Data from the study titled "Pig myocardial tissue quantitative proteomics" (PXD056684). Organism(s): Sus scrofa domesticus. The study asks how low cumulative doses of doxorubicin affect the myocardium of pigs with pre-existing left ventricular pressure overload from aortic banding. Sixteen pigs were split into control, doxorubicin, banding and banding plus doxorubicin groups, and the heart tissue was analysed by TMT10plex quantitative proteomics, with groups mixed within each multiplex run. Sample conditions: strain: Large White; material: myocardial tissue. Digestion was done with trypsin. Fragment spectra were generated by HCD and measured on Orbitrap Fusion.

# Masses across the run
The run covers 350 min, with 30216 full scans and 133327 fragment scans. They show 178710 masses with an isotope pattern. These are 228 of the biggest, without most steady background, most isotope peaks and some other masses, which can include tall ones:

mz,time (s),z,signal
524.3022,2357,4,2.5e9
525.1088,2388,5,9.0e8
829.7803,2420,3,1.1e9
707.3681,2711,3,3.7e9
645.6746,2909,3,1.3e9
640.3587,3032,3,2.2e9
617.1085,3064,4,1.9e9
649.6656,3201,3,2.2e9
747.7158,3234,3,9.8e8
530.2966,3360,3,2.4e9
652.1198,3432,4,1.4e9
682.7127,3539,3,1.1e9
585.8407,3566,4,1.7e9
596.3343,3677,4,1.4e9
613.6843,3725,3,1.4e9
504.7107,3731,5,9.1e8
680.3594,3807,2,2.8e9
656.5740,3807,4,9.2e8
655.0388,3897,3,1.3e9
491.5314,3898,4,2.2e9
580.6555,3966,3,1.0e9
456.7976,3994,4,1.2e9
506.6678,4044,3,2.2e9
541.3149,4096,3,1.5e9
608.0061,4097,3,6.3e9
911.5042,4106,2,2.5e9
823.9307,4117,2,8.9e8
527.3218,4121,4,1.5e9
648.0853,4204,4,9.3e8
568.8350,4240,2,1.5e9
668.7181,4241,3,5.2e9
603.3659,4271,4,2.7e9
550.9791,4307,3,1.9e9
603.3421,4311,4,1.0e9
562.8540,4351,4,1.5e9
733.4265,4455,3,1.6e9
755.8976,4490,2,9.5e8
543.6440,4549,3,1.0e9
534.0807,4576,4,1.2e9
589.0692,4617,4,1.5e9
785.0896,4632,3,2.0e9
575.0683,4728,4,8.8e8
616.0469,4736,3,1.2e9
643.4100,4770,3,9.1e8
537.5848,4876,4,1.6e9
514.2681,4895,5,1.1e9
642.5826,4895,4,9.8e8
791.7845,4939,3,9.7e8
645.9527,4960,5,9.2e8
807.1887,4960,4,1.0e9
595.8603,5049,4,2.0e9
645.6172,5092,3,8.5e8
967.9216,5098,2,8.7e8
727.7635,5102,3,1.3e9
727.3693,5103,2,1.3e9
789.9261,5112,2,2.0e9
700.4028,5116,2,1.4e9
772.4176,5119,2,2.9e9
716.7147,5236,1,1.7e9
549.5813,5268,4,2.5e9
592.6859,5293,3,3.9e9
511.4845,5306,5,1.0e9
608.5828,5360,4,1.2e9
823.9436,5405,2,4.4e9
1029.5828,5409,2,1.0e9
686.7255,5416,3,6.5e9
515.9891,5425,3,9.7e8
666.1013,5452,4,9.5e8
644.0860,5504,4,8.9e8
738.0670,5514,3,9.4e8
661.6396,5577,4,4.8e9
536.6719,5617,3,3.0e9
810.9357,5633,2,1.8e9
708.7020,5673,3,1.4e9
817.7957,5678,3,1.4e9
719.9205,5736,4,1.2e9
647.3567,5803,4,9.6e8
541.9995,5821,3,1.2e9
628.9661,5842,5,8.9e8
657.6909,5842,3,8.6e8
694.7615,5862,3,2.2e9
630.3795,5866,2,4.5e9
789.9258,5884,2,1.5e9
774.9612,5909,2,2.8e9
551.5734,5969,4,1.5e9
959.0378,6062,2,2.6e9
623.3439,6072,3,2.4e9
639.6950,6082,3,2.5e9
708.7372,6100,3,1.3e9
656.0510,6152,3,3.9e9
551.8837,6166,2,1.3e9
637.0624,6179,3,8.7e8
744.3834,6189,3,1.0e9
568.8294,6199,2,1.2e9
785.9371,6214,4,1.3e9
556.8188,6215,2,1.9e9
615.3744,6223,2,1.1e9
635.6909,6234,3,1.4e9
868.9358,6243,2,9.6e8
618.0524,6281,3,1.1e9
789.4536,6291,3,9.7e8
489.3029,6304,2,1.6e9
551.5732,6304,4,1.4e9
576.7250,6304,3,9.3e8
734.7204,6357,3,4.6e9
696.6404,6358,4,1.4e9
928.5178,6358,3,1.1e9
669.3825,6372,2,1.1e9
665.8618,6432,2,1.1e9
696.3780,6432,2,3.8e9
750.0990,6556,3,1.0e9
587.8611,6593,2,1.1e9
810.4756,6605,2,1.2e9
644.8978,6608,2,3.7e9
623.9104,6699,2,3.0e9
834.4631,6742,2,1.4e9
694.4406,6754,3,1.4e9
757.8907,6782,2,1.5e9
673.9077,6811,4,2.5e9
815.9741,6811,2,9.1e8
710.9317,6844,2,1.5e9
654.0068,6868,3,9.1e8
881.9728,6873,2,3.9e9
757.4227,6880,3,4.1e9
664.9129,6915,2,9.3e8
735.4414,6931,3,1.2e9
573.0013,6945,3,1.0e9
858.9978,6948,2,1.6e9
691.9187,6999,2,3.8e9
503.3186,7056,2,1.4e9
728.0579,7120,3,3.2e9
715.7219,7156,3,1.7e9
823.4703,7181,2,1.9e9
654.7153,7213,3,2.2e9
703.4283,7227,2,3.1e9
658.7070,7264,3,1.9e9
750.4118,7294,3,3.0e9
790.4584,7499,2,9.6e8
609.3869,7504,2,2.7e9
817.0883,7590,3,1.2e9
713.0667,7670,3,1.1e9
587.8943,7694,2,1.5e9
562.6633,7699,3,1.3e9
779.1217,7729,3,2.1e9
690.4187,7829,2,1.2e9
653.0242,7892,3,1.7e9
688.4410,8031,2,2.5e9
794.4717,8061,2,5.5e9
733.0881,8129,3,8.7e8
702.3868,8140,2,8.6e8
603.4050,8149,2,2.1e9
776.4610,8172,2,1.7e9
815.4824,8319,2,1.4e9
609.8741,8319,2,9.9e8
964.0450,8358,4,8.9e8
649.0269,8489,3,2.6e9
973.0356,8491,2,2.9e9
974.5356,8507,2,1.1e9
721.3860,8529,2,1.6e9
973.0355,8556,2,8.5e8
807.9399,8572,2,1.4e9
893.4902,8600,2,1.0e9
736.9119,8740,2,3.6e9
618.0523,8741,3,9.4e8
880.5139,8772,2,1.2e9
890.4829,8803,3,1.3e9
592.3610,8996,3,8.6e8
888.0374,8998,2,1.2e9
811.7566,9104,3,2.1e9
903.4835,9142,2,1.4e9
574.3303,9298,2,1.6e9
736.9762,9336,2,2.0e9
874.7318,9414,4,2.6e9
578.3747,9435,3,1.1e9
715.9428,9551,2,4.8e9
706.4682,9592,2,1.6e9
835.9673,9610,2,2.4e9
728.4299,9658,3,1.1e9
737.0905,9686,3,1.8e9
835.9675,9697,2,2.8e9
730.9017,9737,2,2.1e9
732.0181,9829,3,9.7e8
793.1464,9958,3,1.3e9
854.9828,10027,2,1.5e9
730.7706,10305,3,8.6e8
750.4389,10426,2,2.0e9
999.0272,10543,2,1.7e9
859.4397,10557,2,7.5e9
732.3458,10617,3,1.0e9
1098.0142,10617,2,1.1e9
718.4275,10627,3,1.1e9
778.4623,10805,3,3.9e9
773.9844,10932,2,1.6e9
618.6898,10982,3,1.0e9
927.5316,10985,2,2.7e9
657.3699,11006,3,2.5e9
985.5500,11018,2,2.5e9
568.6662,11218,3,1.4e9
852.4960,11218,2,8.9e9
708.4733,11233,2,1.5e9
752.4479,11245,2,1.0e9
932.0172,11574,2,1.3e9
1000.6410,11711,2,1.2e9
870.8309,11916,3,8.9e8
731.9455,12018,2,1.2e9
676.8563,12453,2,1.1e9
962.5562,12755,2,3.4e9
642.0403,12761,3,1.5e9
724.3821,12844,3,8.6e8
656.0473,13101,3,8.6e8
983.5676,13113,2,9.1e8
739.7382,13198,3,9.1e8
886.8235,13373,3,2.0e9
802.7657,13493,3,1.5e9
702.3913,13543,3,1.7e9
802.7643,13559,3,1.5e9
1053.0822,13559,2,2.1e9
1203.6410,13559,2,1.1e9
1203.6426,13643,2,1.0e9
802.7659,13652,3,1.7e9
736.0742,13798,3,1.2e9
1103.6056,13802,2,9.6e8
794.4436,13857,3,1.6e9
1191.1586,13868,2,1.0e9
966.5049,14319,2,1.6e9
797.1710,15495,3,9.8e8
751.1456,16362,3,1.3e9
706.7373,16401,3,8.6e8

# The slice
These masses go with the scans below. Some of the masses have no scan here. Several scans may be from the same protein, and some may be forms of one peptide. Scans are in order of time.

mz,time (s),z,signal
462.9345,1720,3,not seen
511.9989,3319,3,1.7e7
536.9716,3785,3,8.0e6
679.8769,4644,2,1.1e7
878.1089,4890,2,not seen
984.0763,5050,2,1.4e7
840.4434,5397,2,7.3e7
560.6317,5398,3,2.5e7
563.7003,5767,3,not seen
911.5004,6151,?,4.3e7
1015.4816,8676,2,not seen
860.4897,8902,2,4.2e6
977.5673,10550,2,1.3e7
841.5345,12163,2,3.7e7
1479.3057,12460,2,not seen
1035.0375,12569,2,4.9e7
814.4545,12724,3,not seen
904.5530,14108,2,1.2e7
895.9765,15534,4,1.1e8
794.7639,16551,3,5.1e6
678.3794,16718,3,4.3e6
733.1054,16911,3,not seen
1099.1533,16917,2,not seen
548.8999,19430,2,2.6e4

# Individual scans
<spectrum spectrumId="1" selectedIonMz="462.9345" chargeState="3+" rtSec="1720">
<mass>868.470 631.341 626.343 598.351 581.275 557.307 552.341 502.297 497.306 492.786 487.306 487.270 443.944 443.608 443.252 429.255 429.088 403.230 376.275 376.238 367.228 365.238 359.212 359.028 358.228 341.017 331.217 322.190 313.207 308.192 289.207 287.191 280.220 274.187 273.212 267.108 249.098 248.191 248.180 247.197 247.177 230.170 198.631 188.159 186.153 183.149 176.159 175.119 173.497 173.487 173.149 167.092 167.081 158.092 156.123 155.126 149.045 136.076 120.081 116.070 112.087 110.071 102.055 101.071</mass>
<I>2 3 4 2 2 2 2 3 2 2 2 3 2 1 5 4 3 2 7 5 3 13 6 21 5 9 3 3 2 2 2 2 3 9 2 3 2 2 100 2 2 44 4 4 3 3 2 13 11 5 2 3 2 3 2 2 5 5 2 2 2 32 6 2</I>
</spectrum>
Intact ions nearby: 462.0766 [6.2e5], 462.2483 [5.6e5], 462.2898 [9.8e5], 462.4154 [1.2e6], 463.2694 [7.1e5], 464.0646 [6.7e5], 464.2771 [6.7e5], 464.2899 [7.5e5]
What it could be:
1. [+229.1629]-RQELEVEVR, probability 90%
Source protein: Extended synaptotagmin-2 (A0A8D0Q8J8)
Assigned peaks: 101.071 Imm-Q, 102.055 Imm-E, 112.087 Imm-R-17, 158.092 y1-17, 175.119 y1, 230.170 tag ion, 274.187 y2, 322.190 b3(2+), 403.230 y3, 443.252 b5(2+), 492.786 b6(2+), 497.306 b2-17, 502.297 y4, 557.307 b7(2+), 626.343 b3-17, 631.341 y5, 868.470 b5-17

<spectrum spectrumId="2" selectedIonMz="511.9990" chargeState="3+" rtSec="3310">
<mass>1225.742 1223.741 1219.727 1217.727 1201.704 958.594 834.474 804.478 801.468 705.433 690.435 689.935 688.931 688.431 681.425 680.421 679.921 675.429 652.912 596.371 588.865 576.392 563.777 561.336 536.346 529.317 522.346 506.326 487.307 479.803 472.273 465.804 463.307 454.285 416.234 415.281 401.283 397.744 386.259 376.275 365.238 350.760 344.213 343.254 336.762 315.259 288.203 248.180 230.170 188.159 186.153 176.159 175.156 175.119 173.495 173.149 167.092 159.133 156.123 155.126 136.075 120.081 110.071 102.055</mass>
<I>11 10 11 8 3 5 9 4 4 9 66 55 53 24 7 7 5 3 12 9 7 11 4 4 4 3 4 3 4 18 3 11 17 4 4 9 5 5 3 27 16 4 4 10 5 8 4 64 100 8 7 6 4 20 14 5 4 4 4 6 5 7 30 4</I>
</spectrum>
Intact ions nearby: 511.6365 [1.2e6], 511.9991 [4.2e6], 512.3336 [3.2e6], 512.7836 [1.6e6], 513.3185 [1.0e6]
What it could be:
1. [+229.1629]-LK[+229.1629]EEISK[+229.1629], probability 98%
Source protein: Stress-70 protein, mitochondrial (HSPA9, A0A287ADJ2)
Assigned peaks: 102.055 Imm-E, 230.170 tag ion, 315.259 a1, 343.254 b1, 344.213 y4-18(2+), 350.760 b2(2+), 376.275 y1, 415.281 b3(2+), 463.307 y2, 479.803 b4(2+), 506.326 precursor-17(3+), 536.346 b5(2+), 576.392 y3, 596.371 y6(2+), 705.433 y4, 834.474 y5, 958.594 b4

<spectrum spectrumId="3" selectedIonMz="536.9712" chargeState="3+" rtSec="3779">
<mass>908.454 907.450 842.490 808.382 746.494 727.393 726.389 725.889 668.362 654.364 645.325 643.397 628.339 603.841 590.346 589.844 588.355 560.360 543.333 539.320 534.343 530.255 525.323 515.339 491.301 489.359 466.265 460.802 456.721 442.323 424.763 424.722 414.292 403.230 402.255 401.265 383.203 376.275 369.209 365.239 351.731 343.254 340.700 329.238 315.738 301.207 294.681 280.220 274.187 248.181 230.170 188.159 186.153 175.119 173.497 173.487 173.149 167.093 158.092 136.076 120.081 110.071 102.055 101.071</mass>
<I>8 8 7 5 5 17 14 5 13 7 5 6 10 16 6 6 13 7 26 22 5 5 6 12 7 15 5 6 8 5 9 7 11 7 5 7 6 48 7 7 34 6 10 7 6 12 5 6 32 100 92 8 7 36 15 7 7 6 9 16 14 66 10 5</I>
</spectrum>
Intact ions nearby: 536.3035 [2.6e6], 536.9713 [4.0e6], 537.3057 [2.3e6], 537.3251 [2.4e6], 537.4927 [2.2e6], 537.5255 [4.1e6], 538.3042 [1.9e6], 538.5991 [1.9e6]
What it could be:
1. [+229.1629]-K[+229.1629]DVFEEEVR, probability 99%
Source protein: Lamin-B2 (A0A8D1BXB3)
Assigned peaks: 102.055 Imm-E, 120.081 Imm-F, 158.092 y1-17, 175.119 y1, 230.170 tag ion, 274.187 y2, 351.731 b2(2+), 401.265 b3(2+), 403.230 y3, 539.320 b5(2+), 603.841 b6(2+), 668.362 b7(2+), 808.382 y6, 907.450 y7, 908.454 y7 M+1

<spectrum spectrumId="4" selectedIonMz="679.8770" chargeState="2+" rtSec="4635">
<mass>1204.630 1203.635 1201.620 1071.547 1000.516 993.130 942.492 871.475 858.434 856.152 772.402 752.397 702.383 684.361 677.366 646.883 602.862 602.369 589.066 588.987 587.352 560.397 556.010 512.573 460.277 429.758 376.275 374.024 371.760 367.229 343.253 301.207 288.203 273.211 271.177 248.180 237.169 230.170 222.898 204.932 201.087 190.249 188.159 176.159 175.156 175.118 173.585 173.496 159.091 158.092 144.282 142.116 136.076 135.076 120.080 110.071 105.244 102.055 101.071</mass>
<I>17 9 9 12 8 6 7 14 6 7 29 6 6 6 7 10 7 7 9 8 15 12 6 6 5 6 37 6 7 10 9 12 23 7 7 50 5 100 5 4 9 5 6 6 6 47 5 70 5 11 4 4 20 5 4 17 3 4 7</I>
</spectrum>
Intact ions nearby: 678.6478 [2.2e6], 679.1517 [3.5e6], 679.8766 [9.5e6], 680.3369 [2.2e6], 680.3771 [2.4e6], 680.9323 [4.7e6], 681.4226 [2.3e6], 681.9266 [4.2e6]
What it could be:
1. [+229.1629]-ALENDVAELR, probability 99%
Source protein: Lamin-B2 (A0A8D1BXB3)
Assigned peaks: 102.055 Imm-E, 158.092 y1-17, 175.118 y1, 230.170 tag ion, 271.177 y2-17, 273.211 a1, 288.203 y2, 301.207 b1, 587.352 y5, 684.361 y6-18, 702.383 y6, 772.402 b5, 871.475 b6, 1071.547 b8

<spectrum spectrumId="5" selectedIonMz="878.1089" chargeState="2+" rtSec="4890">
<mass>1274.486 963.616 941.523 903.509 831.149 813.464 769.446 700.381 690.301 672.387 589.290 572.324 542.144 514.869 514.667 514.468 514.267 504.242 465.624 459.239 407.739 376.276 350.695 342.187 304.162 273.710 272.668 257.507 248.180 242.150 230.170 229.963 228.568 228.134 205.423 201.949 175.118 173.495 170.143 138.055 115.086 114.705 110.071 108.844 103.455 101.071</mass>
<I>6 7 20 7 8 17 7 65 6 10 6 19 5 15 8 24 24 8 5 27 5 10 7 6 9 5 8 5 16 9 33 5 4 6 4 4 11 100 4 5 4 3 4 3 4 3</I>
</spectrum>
What it could be: no peptide assigned

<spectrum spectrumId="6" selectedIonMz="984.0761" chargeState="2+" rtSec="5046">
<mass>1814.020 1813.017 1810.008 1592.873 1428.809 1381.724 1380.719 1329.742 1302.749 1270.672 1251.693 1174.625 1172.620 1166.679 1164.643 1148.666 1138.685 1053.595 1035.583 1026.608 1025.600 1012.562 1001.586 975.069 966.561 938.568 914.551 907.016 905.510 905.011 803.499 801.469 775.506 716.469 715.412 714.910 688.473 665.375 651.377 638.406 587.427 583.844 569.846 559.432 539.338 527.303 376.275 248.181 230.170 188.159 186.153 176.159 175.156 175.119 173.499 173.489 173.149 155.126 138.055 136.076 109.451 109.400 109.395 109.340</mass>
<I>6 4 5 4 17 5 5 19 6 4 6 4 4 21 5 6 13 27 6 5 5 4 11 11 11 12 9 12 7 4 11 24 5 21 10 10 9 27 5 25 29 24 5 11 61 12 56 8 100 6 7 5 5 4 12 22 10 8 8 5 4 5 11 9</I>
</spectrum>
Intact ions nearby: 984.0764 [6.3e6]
What it could be:
1. [+229.1629]-K[+229.1629]ESYSIYVYK[+229.1629], probability 99%
Source protein: Histone H2B (A0A8W4FCQ5)
Assigned peaks: 136.076 Imm-Y, 230.170 tag ion, 376.275 y1, 527.303 b5(2+), 539.338 y2, 559.432 a1, 583.844 b6(2+), 587.427 b1, 638.406 y3, 665.375 b7(2+), 688.473 a2, 714.910 b8(2+), 715.412 b8(2+) M+1, 716.469 b2, 775.506 a3, 801.469 y4, 803.499 b3, 914.551 y5, 938.568 a4, 966.561 b4, 975.069 precursor-18(2+), 1001.586 y6, 1025.600 a5, 1026.608 a5 M+1, 1035.583 b5-18, 1053.595 b5, 1138.685 a6, 1148.666 b6-18, 1164.643 y7, 1166.679 b6, 1329.742 b7, 1380.719 y9, 1381.724 y9 M+1, 1428.809 b8

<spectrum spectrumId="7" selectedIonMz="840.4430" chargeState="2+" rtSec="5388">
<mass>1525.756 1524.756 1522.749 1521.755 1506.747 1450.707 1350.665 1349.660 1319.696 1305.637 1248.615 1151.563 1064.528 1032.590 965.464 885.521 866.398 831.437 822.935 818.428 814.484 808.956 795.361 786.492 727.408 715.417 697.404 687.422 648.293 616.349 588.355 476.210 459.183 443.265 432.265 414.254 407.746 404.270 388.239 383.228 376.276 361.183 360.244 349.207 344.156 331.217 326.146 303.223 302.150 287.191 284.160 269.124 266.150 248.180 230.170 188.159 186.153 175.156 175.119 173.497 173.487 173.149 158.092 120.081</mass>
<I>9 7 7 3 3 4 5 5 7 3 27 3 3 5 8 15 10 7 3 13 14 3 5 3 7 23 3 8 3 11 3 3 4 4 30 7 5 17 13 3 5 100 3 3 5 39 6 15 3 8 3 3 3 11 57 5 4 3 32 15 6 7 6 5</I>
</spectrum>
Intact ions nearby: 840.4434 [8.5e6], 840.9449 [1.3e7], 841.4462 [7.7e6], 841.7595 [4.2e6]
What it could be:
1. [+229.1629]-TTPSVVAFTADGER, probability 99%
Source protein: Stress-70 protein, mitochondrial (HSPA9, A0A287ADJ2)
Assigned peaks: 120.081 Imm-F, 158.092 y1-17, 175.119 y1, 230.170 tag ion, 266.150 int(PSV-18), 284.160 int(PSV), 303.223 a1, 331.217 b1, 344.156 y3-17, 361.183 y3, 383.228 int(PSVV), 404.270 a2, 414.254 b2-18, 432.265 b2, 459.183 y4-17, 476.210 y4, 588.355 a4, 616.349 b4, 648.293 y6, 687.422 a5, 697.404 b5-18, 715.417 b5, 786.492 a6, 795.361 y7, 814.484 b6, 831.437 precursor-18(2+), 866.398 y8, 885.521 b7, 965.464 y9, 1032.590 b8, 1064.528 y10, 1151.563 y11, 1248.615 y12, 1319.696 b11, 1349.660 y13, 1350.665 y13 M+1

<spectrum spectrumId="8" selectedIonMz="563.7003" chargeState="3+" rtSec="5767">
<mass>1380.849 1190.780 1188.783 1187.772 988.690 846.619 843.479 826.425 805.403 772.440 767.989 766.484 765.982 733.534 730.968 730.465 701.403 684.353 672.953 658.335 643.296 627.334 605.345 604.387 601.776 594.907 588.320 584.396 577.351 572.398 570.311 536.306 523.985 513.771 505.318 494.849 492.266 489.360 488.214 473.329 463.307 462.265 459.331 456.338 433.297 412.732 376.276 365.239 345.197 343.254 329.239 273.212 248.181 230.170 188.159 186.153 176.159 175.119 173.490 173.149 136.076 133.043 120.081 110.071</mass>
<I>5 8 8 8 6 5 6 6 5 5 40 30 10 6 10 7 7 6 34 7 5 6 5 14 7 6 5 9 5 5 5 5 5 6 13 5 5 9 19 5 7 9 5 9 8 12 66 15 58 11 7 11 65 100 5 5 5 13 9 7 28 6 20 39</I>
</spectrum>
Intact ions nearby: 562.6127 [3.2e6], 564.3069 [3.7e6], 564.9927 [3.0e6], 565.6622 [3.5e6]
What it could be:
1. [+229.1629]-N[+0.9840]GVSLAALK[+229.1629]K[+229.1629], probability 99%
Source protein: a variant or close relative of Histone H2B (A0A8W4FCQ5)
Assigned peaks: 230.170 tag ion, 345.197 b1, 376.276 y1, 459.331 y4(2+), 494.849 y5(2+), 570.311 b4-18, 588.320 b4, 594.907 y7(2+), 672.953 y9(2+), 701.403 b5, 733.534 y2, 772.440 b6, 843.479 b7, 846.619 y3, 988.690 y5

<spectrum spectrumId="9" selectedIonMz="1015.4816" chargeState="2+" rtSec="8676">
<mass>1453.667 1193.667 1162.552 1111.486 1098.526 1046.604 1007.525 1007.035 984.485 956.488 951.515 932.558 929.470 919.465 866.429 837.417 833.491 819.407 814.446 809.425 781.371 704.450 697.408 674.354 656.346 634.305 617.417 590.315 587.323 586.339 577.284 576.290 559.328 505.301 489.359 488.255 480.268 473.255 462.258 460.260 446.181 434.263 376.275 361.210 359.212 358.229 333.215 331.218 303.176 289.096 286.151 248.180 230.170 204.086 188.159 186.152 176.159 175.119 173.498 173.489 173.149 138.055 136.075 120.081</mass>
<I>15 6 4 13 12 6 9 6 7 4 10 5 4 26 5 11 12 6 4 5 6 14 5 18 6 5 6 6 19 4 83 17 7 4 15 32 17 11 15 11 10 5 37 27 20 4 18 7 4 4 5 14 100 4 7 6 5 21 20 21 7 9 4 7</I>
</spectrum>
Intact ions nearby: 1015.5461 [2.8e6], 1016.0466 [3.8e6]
What it could be:
1. [+229.1629]-MTN[+0.9840]GFSGADLTEIC[+57.0215]QR, probability 99%
Source protein: Transitional endoplasmic reticulum ATPase (VCP, P03974)
Assigned peaks: 120.081 Imm-F, 175.119 y1, 230.170 tag ion, 286.151 y2-17, 303.176 y2, 333.215 a1, 361.210 b1, 434.263 a2, 446.181 y3-17, 462.258 b2, 576.290 y4, 577.284 b3, 634.305 b4, 781.371 b5, 919.465 y7, 1111.486 b9, 1162.552 y10, 1453.667 y13

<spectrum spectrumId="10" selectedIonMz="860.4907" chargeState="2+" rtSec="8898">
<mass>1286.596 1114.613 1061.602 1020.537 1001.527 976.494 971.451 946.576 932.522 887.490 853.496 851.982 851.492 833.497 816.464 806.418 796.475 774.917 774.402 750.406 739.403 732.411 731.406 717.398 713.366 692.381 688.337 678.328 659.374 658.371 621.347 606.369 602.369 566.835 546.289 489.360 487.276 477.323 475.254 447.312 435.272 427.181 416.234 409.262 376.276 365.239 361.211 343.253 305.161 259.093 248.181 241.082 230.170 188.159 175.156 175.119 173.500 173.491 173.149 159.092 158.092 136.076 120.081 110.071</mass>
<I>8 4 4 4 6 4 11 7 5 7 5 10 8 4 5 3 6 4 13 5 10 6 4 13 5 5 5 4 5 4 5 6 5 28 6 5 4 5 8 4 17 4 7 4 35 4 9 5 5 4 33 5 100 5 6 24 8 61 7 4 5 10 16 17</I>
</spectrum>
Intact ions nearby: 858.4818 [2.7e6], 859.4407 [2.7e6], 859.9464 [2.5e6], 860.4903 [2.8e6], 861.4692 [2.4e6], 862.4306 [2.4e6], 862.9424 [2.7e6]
What it could be:
1. [+229.1629]-MNALDLNLETK[+229.1629], probability 99%
Source protein: Heme oxygenase 1 (HMOX2, A0A8D0R7G6)
Assigned peaks: 230.170 tag ion, 361.211 b1, 376.276 y1, 475.254 b2, 477.323 y2, 546.289 b3, 606.369 y3, 659.374 b4, 774.402 b5, 816.464 y5-17, 833.497 y5, 851.492 precursor-18(2+), 851.982 precursor-17(2+), 887.490 b6, 946.576 y6, 1001.527 b7, 1061.602 y7, 1114.613 b8

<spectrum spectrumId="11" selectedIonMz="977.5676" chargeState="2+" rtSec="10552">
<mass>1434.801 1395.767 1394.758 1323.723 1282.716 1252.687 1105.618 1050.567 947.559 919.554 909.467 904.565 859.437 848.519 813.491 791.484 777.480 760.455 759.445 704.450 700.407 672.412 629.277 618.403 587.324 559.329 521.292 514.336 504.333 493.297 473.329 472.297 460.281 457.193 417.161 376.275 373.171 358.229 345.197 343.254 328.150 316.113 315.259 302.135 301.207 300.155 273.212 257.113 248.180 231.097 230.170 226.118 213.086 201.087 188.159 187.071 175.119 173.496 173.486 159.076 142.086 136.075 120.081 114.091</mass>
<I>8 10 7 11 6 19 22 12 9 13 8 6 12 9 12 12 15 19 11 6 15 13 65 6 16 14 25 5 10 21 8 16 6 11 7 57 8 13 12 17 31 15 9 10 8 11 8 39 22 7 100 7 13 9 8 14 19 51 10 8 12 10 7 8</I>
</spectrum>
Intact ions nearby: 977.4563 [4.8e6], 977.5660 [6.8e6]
What it could be:
1. [+229.1629]-LESLSYQLSSLQK[+229.1629], probability 99%
Source protein: Lamin-B2 (A0A8D1BXB3)
Assigned peaks: 136.075 Imm-Y, 230.170 tag ion, 315.259 a1, 343.254 b1, 376.275 y1, 472.297 b2, 504.333 y2, 559.329 b3, 672.412 b4, 704.450 y4, 759.445 b5, 791.484 y5, 904.565 y6, 1050.567 b7, 1282.716 y9

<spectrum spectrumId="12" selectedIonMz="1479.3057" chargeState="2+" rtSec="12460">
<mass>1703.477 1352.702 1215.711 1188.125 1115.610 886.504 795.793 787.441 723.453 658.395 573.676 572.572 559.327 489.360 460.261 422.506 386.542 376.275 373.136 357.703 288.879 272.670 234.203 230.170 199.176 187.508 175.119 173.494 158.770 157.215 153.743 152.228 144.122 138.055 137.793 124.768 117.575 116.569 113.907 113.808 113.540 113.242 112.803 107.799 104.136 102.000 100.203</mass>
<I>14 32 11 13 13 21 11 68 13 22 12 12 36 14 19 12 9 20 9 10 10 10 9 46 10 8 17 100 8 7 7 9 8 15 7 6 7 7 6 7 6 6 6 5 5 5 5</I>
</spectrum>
What it could be:
1. [+229.1629]-ETVVEVPQVTWEDIGGLEDVK[+229.1629]R at M+1, probability 90%
Source protein: Transitional endoplasmic reticulum ATPase (VCP, P03974)
Assigned peaks: 175.119 y1, 230.170 tag ion, 460.261 b2, 559.327 b3, 658.395 b4, 787.441 b5, 886.504 b6, 1215.711 y9

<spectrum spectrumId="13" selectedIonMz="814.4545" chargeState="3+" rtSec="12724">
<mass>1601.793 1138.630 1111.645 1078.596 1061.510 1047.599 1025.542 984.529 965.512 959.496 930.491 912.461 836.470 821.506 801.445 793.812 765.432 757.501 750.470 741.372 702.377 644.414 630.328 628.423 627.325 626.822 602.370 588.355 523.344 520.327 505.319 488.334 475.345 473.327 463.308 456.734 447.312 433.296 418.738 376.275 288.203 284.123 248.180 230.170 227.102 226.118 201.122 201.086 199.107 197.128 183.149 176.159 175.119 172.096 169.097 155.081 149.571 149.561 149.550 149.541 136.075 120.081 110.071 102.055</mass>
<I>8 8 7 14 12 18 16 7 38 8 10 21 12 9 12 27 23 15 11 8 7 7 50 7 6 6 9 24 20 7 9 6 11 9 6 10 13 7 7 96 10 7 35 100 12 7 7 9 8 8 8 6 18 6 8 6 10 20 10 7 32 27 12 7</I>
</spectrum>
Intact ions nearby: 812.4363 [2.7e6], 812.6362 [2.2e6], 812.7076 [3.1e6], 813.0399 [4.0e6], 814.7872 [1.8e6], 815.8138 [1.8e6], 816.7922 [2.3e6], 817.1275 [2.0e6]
What it could be:
1. [+229.1629]-DGLDPQGLLQQPEAGGIFK[+229.1629], probability 99%
Source protein: Regucalcin (RGN, Q06AA3)
Assigned peaks: 102.055 Imm-E, 120.081 Imm-F, 230.170 tag ion, 376.275 y1, 523.344 y2, 630.328 b4, 750.470 y5, 821.506 y6, 912.461 b7, 1025.542 b8, 1047.599 y8, 1138.630 b9

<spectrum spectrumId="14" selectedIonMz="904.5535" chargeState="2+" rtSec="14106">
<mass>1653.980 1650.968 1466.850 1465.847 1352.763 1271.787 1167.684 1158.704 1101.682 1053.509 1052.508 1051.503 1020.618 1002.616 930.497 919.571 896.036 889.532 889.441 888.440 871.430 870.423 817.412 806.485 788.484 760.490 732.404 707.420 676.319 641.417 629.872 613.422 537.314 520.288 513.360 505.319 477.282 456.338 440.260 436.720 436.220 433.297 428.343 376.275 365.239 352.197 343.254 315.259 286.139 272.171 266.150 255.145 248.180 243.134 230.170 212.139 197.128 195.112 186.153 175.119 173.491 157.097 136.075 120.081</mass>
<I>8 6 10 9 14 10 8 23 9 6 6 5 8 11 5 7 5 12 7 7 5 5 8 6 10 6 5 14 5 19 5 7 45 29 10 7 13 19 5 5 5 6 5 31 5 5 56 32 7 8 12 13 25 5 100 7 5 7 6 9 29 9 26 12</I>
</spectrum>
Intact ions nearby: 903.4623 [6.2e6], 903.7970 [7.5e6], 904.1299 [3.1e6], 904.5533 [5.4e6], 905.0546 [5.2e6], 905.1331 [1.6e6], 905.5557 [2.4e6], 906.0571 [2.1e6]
What it could be:
1. [+229.1629]-LLGQFTLVGIPPAPR, probability 99%
Source protein: Stress-70 protein, mitochondrial (HSPA9, A0A287ADJ2)
Assigned peaks: 120.081 Imm-F, 157.097 int(VG), 175.119 y1, 195.112 int(PP), 230.170 tag ion, 255.145 y2-17, 266.150 int(PPA), 272.171 y2, 315.259 a1, 343.254 b1, 428.343 a2, 440.260 y4, 456.338 b2, 513.360 b3, 520.288 y5-17, 537.314 y5, 613.422 a4, 641.417 b4, 707.420 y7, 760.490 a5, 788.484 b5, 806.485 y8, 889.532 b6, 896.036 precursor-17(2+), 919.571 y9, 1002.616 b7, 1020.618 y10, 1101.682 b8, 1158.704 b9, 1167.684 y11, 1271.787 b10, 1352.763 y13, 1465.847 y14, 1466.850 y14 M+1

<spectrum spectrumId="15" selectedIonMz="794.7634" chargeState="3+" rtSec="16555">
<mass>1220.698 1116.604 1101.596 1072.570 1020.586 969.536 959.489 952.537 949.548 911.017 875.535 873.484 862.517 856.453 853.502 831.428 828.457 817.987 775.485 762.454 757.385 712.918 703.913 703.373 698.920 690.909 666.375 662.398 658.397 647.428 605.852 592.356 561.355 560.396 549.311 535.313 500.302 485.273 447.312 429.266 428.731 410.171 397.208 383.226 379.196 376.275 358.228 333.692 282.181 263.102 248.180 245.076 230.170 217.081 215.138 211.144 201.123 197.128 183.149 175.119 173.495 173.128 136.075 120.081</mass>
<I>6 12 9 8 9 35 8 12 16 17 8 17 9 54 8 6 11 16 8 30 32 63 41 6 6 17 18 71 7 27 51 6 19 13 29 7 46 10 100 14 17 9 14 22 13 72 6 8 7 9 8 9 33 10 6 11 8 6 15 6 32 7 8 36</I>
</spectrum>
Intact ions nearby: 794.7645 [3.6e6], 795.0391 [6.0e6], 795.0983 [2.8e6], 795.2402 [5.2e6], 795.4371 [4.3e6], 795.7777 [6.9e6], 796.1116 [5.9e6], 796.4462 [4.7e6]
What it could be:
1. [+229.1629]-QAAPC[+57.0215]VLFFDELDSIAK[+229.1629], probability 99%
Source protein: Transitional endoplasmic reticulum ATPase (VCP, P03974)
Assigned peaks: 120.081 Imm-F, 230.170 tag ion, 358.228 b1, 376.275 y1, 410.171 int(FFD), 429.266 b2, 447.312 y2, 500.302 b3, 560.396 y3, 647.428 y4, 757.385 b5, 762.454 y5, 828.457 a6, 856.453 b6, 875.535 y6, 969.536 b7, 1101.596 y8-18, 1116.604 b8
Probably co-isolated: [+229.1629]-SLREEGPVILTPLADTIAEEGDTISLASSITNAK[+229.1629] (5+), giving 561.355 y3, 662.398 y4, 775.485 y5, 862.517 y6, 949.548 y7, 1020.586 y8, 1220.698 y10

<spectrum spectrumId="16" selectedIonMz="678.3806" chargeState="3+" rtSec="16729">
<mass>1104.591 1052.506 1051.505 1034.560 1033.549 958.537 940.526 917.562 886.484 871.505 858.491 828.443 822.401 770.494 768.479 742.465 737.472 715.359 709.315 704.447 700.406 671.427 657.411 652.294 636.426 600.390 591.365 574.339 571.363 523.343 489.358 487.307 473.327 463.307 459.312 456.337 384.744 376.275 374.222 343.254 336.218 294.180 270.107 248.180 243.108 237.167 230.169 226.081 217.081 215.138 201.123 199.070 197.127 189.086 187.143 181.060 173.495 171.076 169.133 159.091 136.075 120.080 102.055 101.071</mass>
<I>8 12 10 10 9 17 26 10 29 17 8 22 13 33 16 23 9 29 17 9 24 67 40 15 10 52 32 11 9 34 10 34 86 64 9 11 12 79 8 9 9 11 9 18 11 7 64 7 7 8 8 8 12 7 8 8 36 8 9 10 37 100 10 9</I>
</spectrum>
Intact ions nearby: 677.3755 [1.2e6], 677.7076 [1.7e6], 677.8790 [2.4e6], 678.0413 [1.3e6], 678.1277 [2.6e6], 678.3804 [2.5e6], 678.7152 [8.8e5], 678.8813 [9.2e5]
What it could be:
1. [+229.1629]-LLDEWFALDEVPK[+229.1629], probability 99%
Source protein: Extended synaptotagmin-2 (A0A8D0Q8J8)
Assigned peaks: 102.055 Imm-E, 120.080 Imm-F, 159.091 Imm-W, 230.169 tag ion, 237.167 y2(2+), 343.254 b1, 376.275 y1, 456.337 b2, 473.327 y2, 571.363 b3, 700.406 b4, 858.491 a5, 886.484 b5, 1033.549 b6, 1104.591 b7
Probably co-isolated: [+229.1629]-SGILAAESIFNQLTSENLQSK[+229.1629] (4+), giving 374.222 b2, 463.307 y2, 487.307 b3, 591.365 y3, 600.390 b4, 671.427 b5, 704.447 y4, 742.465 b6, 871.505 b7, 958.537 b8, 1034.560 y7

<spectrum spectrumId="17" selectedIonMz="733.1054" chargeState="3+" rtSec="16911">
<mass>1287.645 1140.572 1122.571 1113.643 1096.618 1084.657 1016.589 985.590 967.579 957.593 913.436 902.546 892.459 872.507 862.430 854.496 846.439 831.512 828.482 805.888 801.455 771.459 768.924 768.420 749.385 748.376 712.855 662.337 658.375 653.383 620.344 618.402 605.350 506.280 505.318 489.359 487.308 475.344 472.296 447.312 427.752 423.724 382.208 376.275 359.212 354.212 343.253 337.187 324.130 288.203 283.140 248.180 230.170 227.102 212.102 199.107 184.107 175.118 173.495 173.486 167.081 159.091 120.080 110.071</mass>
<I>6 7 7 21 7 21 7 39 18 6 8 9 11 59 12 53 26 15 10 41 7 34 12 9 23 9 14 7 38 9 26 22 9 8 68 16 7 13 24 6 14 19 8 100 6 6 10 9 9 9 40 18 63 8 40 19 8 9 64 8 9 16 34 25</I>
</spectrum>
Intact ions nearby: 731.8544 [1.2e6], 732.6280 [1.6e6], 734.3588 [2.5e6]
What it could be:
1. [+229.1629]-LEWLTLVPNAVNLEK[+229.1629], probability 99%
Source protein: Extended synaptotagmin-2 (A0A8D0Q8J8)
Assigned peaks: 159.091 Imm-W, 184.107 int(PN-28), 212.102 int(PN), 230.170 tag ion, 283.140 int(PNA), 343.253 b1, 376.275 y1, 382.208 int(VPNA), 472.296 b2, 487.308 y2-18, 505.318 y2, 618.402 y3, 658.375 b3, 771.459 b4, 831.512 y5, 854.496 b5-18, 872.507 b5, 902.546 y6, 957.593 a6, 967.579 b6-18, 985.590 b6, 1016.589 y7, 1084.657 b7, 1096.618 y8-17, 1113.643 y8

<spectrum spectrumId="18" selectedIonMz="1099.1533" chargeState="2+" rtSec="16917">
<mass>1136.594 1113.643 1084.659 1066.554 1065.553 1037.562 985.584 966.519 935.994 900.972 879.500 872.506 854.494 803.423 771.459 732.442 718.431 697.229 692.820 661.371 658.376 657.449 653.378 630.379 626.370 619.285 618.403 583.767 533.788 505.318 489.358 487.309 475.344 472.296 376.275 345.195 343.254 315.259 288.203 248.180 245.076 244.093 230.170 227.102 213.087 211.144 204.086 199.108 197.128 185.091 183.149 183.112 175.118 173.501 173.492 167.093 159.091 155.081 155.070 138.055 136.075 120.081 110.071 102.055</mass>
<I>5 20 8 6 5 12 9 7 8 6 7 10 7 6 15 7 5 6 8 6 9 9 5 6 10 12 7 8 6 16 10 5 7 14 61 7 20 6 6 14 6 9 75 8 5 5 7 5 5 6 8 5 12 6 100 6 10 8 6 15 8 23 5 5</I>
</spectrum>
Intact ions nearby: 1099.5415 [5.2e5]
The same neutral mass as scan 17, in a different charge state and at about the same time. Recurring here: that scan's b4, b5, b6, b7, y1, y2, y3 and y8.
What it could be:
1. [+229.1629]-LEWLTLVPNAVNLEK[+229.1629], probability 99%
Source protein: Extended synaptotagmin-2 (A0A8D0Q8J8)
Assigned peaks: 102.055 Imm-E, 159.091 Imm-W, 230.170 tag ion, 315.259 a1, 343.254 b1, 376.275 y1, 472.296 b2, 487.309 y2-18, 505.318 y2, 618.403 y3, 630.379 a3, 658.376 b3, 732.442 y4, 771.459 b4, 854.494 b5-18, 872.506 b5, 985.584 b6, 1084.659 b7, 1113.643 y8

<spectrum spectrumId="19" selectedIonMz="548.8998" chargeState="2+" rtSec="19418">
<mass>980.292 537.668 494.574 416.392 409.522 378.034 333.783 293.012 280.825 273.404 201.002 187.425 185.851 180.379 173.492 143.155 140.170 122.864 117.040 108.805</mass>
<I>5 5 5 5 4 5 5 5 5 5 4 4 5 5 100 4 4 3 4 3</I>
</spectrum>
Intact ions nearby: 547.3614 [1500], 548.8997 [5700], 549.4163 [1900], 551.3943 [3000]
What it could be: no reliable match

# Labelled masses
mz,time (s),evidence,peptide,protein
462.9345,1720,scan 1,[+229.1629]-RQELEVEVR,Extended synaptotagmin-2 (A0A8D0Q8J8)
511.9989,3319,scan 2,[+229.1629]-LK[+229.1629]EEISK[+229.1629],HSPA9
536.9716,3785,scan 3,[+229.1629]-K[+229.1629]DVFEEEVR,Lamin-B2 (A0A8D1BXB3)
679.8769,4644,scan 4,[+229.1629]-ALENDVAELR,Lamin-B2 (A0A8D1BXB3)
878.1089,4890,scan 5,unassigned,-
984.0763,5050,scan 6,[+229.1629]-K[+229.1629]ESYSIYVYK[+229.1629],Histone H2B (A0A8W4FCQ5)
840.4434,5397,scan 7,[+229.1629]-TTPSVVAFTADGER,HSPA9
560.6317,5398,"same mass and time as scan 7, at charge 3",[+229.1629]-TTPSVVAFTADGER,HSPA9
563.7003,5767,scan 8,[+229.1629]-N[+0.9840]GVSLAALK[+229.1629]K[+229.1629],a variant or close relative of Histone H2B (A0A8W4FCQ5)
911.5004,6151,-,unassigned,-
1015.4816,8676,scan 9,[+229.1629]-MTN[+0.9840]GFSGADLTEIC[+57.0215]QR,VCP
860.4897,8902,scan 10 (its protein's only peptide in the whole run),[+229.1629]-MNALDLNLETK[+229.1629],HMOX2 (rests on one peptide)
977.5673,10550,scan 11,[+229.1629]-LESLSYQLSSLQK[+229.1629],Lamin-B2 (A0A8D1BXB3)
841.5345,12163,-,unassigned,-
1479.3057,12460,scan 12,[+229.1629]-ETVVEVPQVTWEDIGGLEDVK[+229.1629]R at M+1,VCP
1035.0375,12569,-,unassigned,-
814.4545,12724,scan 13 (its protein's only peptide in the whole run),[+229.1629]-DGLDPQGLLQQPEAGGIFK[+229.1629],RGN (rests on one peptide)
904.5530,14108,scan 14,[+229.1629]-LLGQFTLVGIPPAPR,HSPA9
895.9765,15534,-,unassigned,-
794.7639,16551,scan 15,[+229.1629]-QAAPC[+57.0215]VLFFDELDSIAK[+229.1629],VCP
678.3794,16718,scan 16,[+229.1629]-LLDEWFALDEVPK[+229.1629],Extended synaptotagmin-2 (A0A8D0Q8J8)
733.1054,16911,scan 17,[+229.1629]-LEWLTLVPNAVNLEK[+229.1629],Extended synaptotagmin-2 (A0A8D0Q8J8)
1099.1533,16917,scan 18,[+229.1629]-LEWLTLVPNAVNLEK[+229.1629],Extended synaptotagmin-2 (A0A8D0Q8J8)
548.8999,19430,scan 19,unassigned,-

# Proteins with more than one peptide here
- Scans 1, 16, 17 and 18: 3 peptides of Extended synaptotagmin-2 (A0A8D0Q8J8). These scans cover residues 484-496, 503-517 and 597-605 of its 925 residues.
- Scans 2, 7 and 14: 3 peptides of Stress-70 protein, mitochondrial (HSPA9, A0A287ADJ2). These scans cover residues 86-99, 499-513 and 611-617 of its 679 residues.
- Scans 3, 4 and 11: 3 peptides of Lamin-B2 (A0A8D1BXB3). These scans cover residues 178-187, 229-237 and 320-332 of its 742 residues.
- Scans 6 and 8: 2 peptides of Histone H2B (A0A8W4FCQ5) or of its close relatives.
- Scans 9, 12 and 15: 3 peptides of Transitional endoplasmic reticulum ATPase (VCP, P03974). These scans cover residues 466-487, 568-584 and 678-693 of its 806 residues.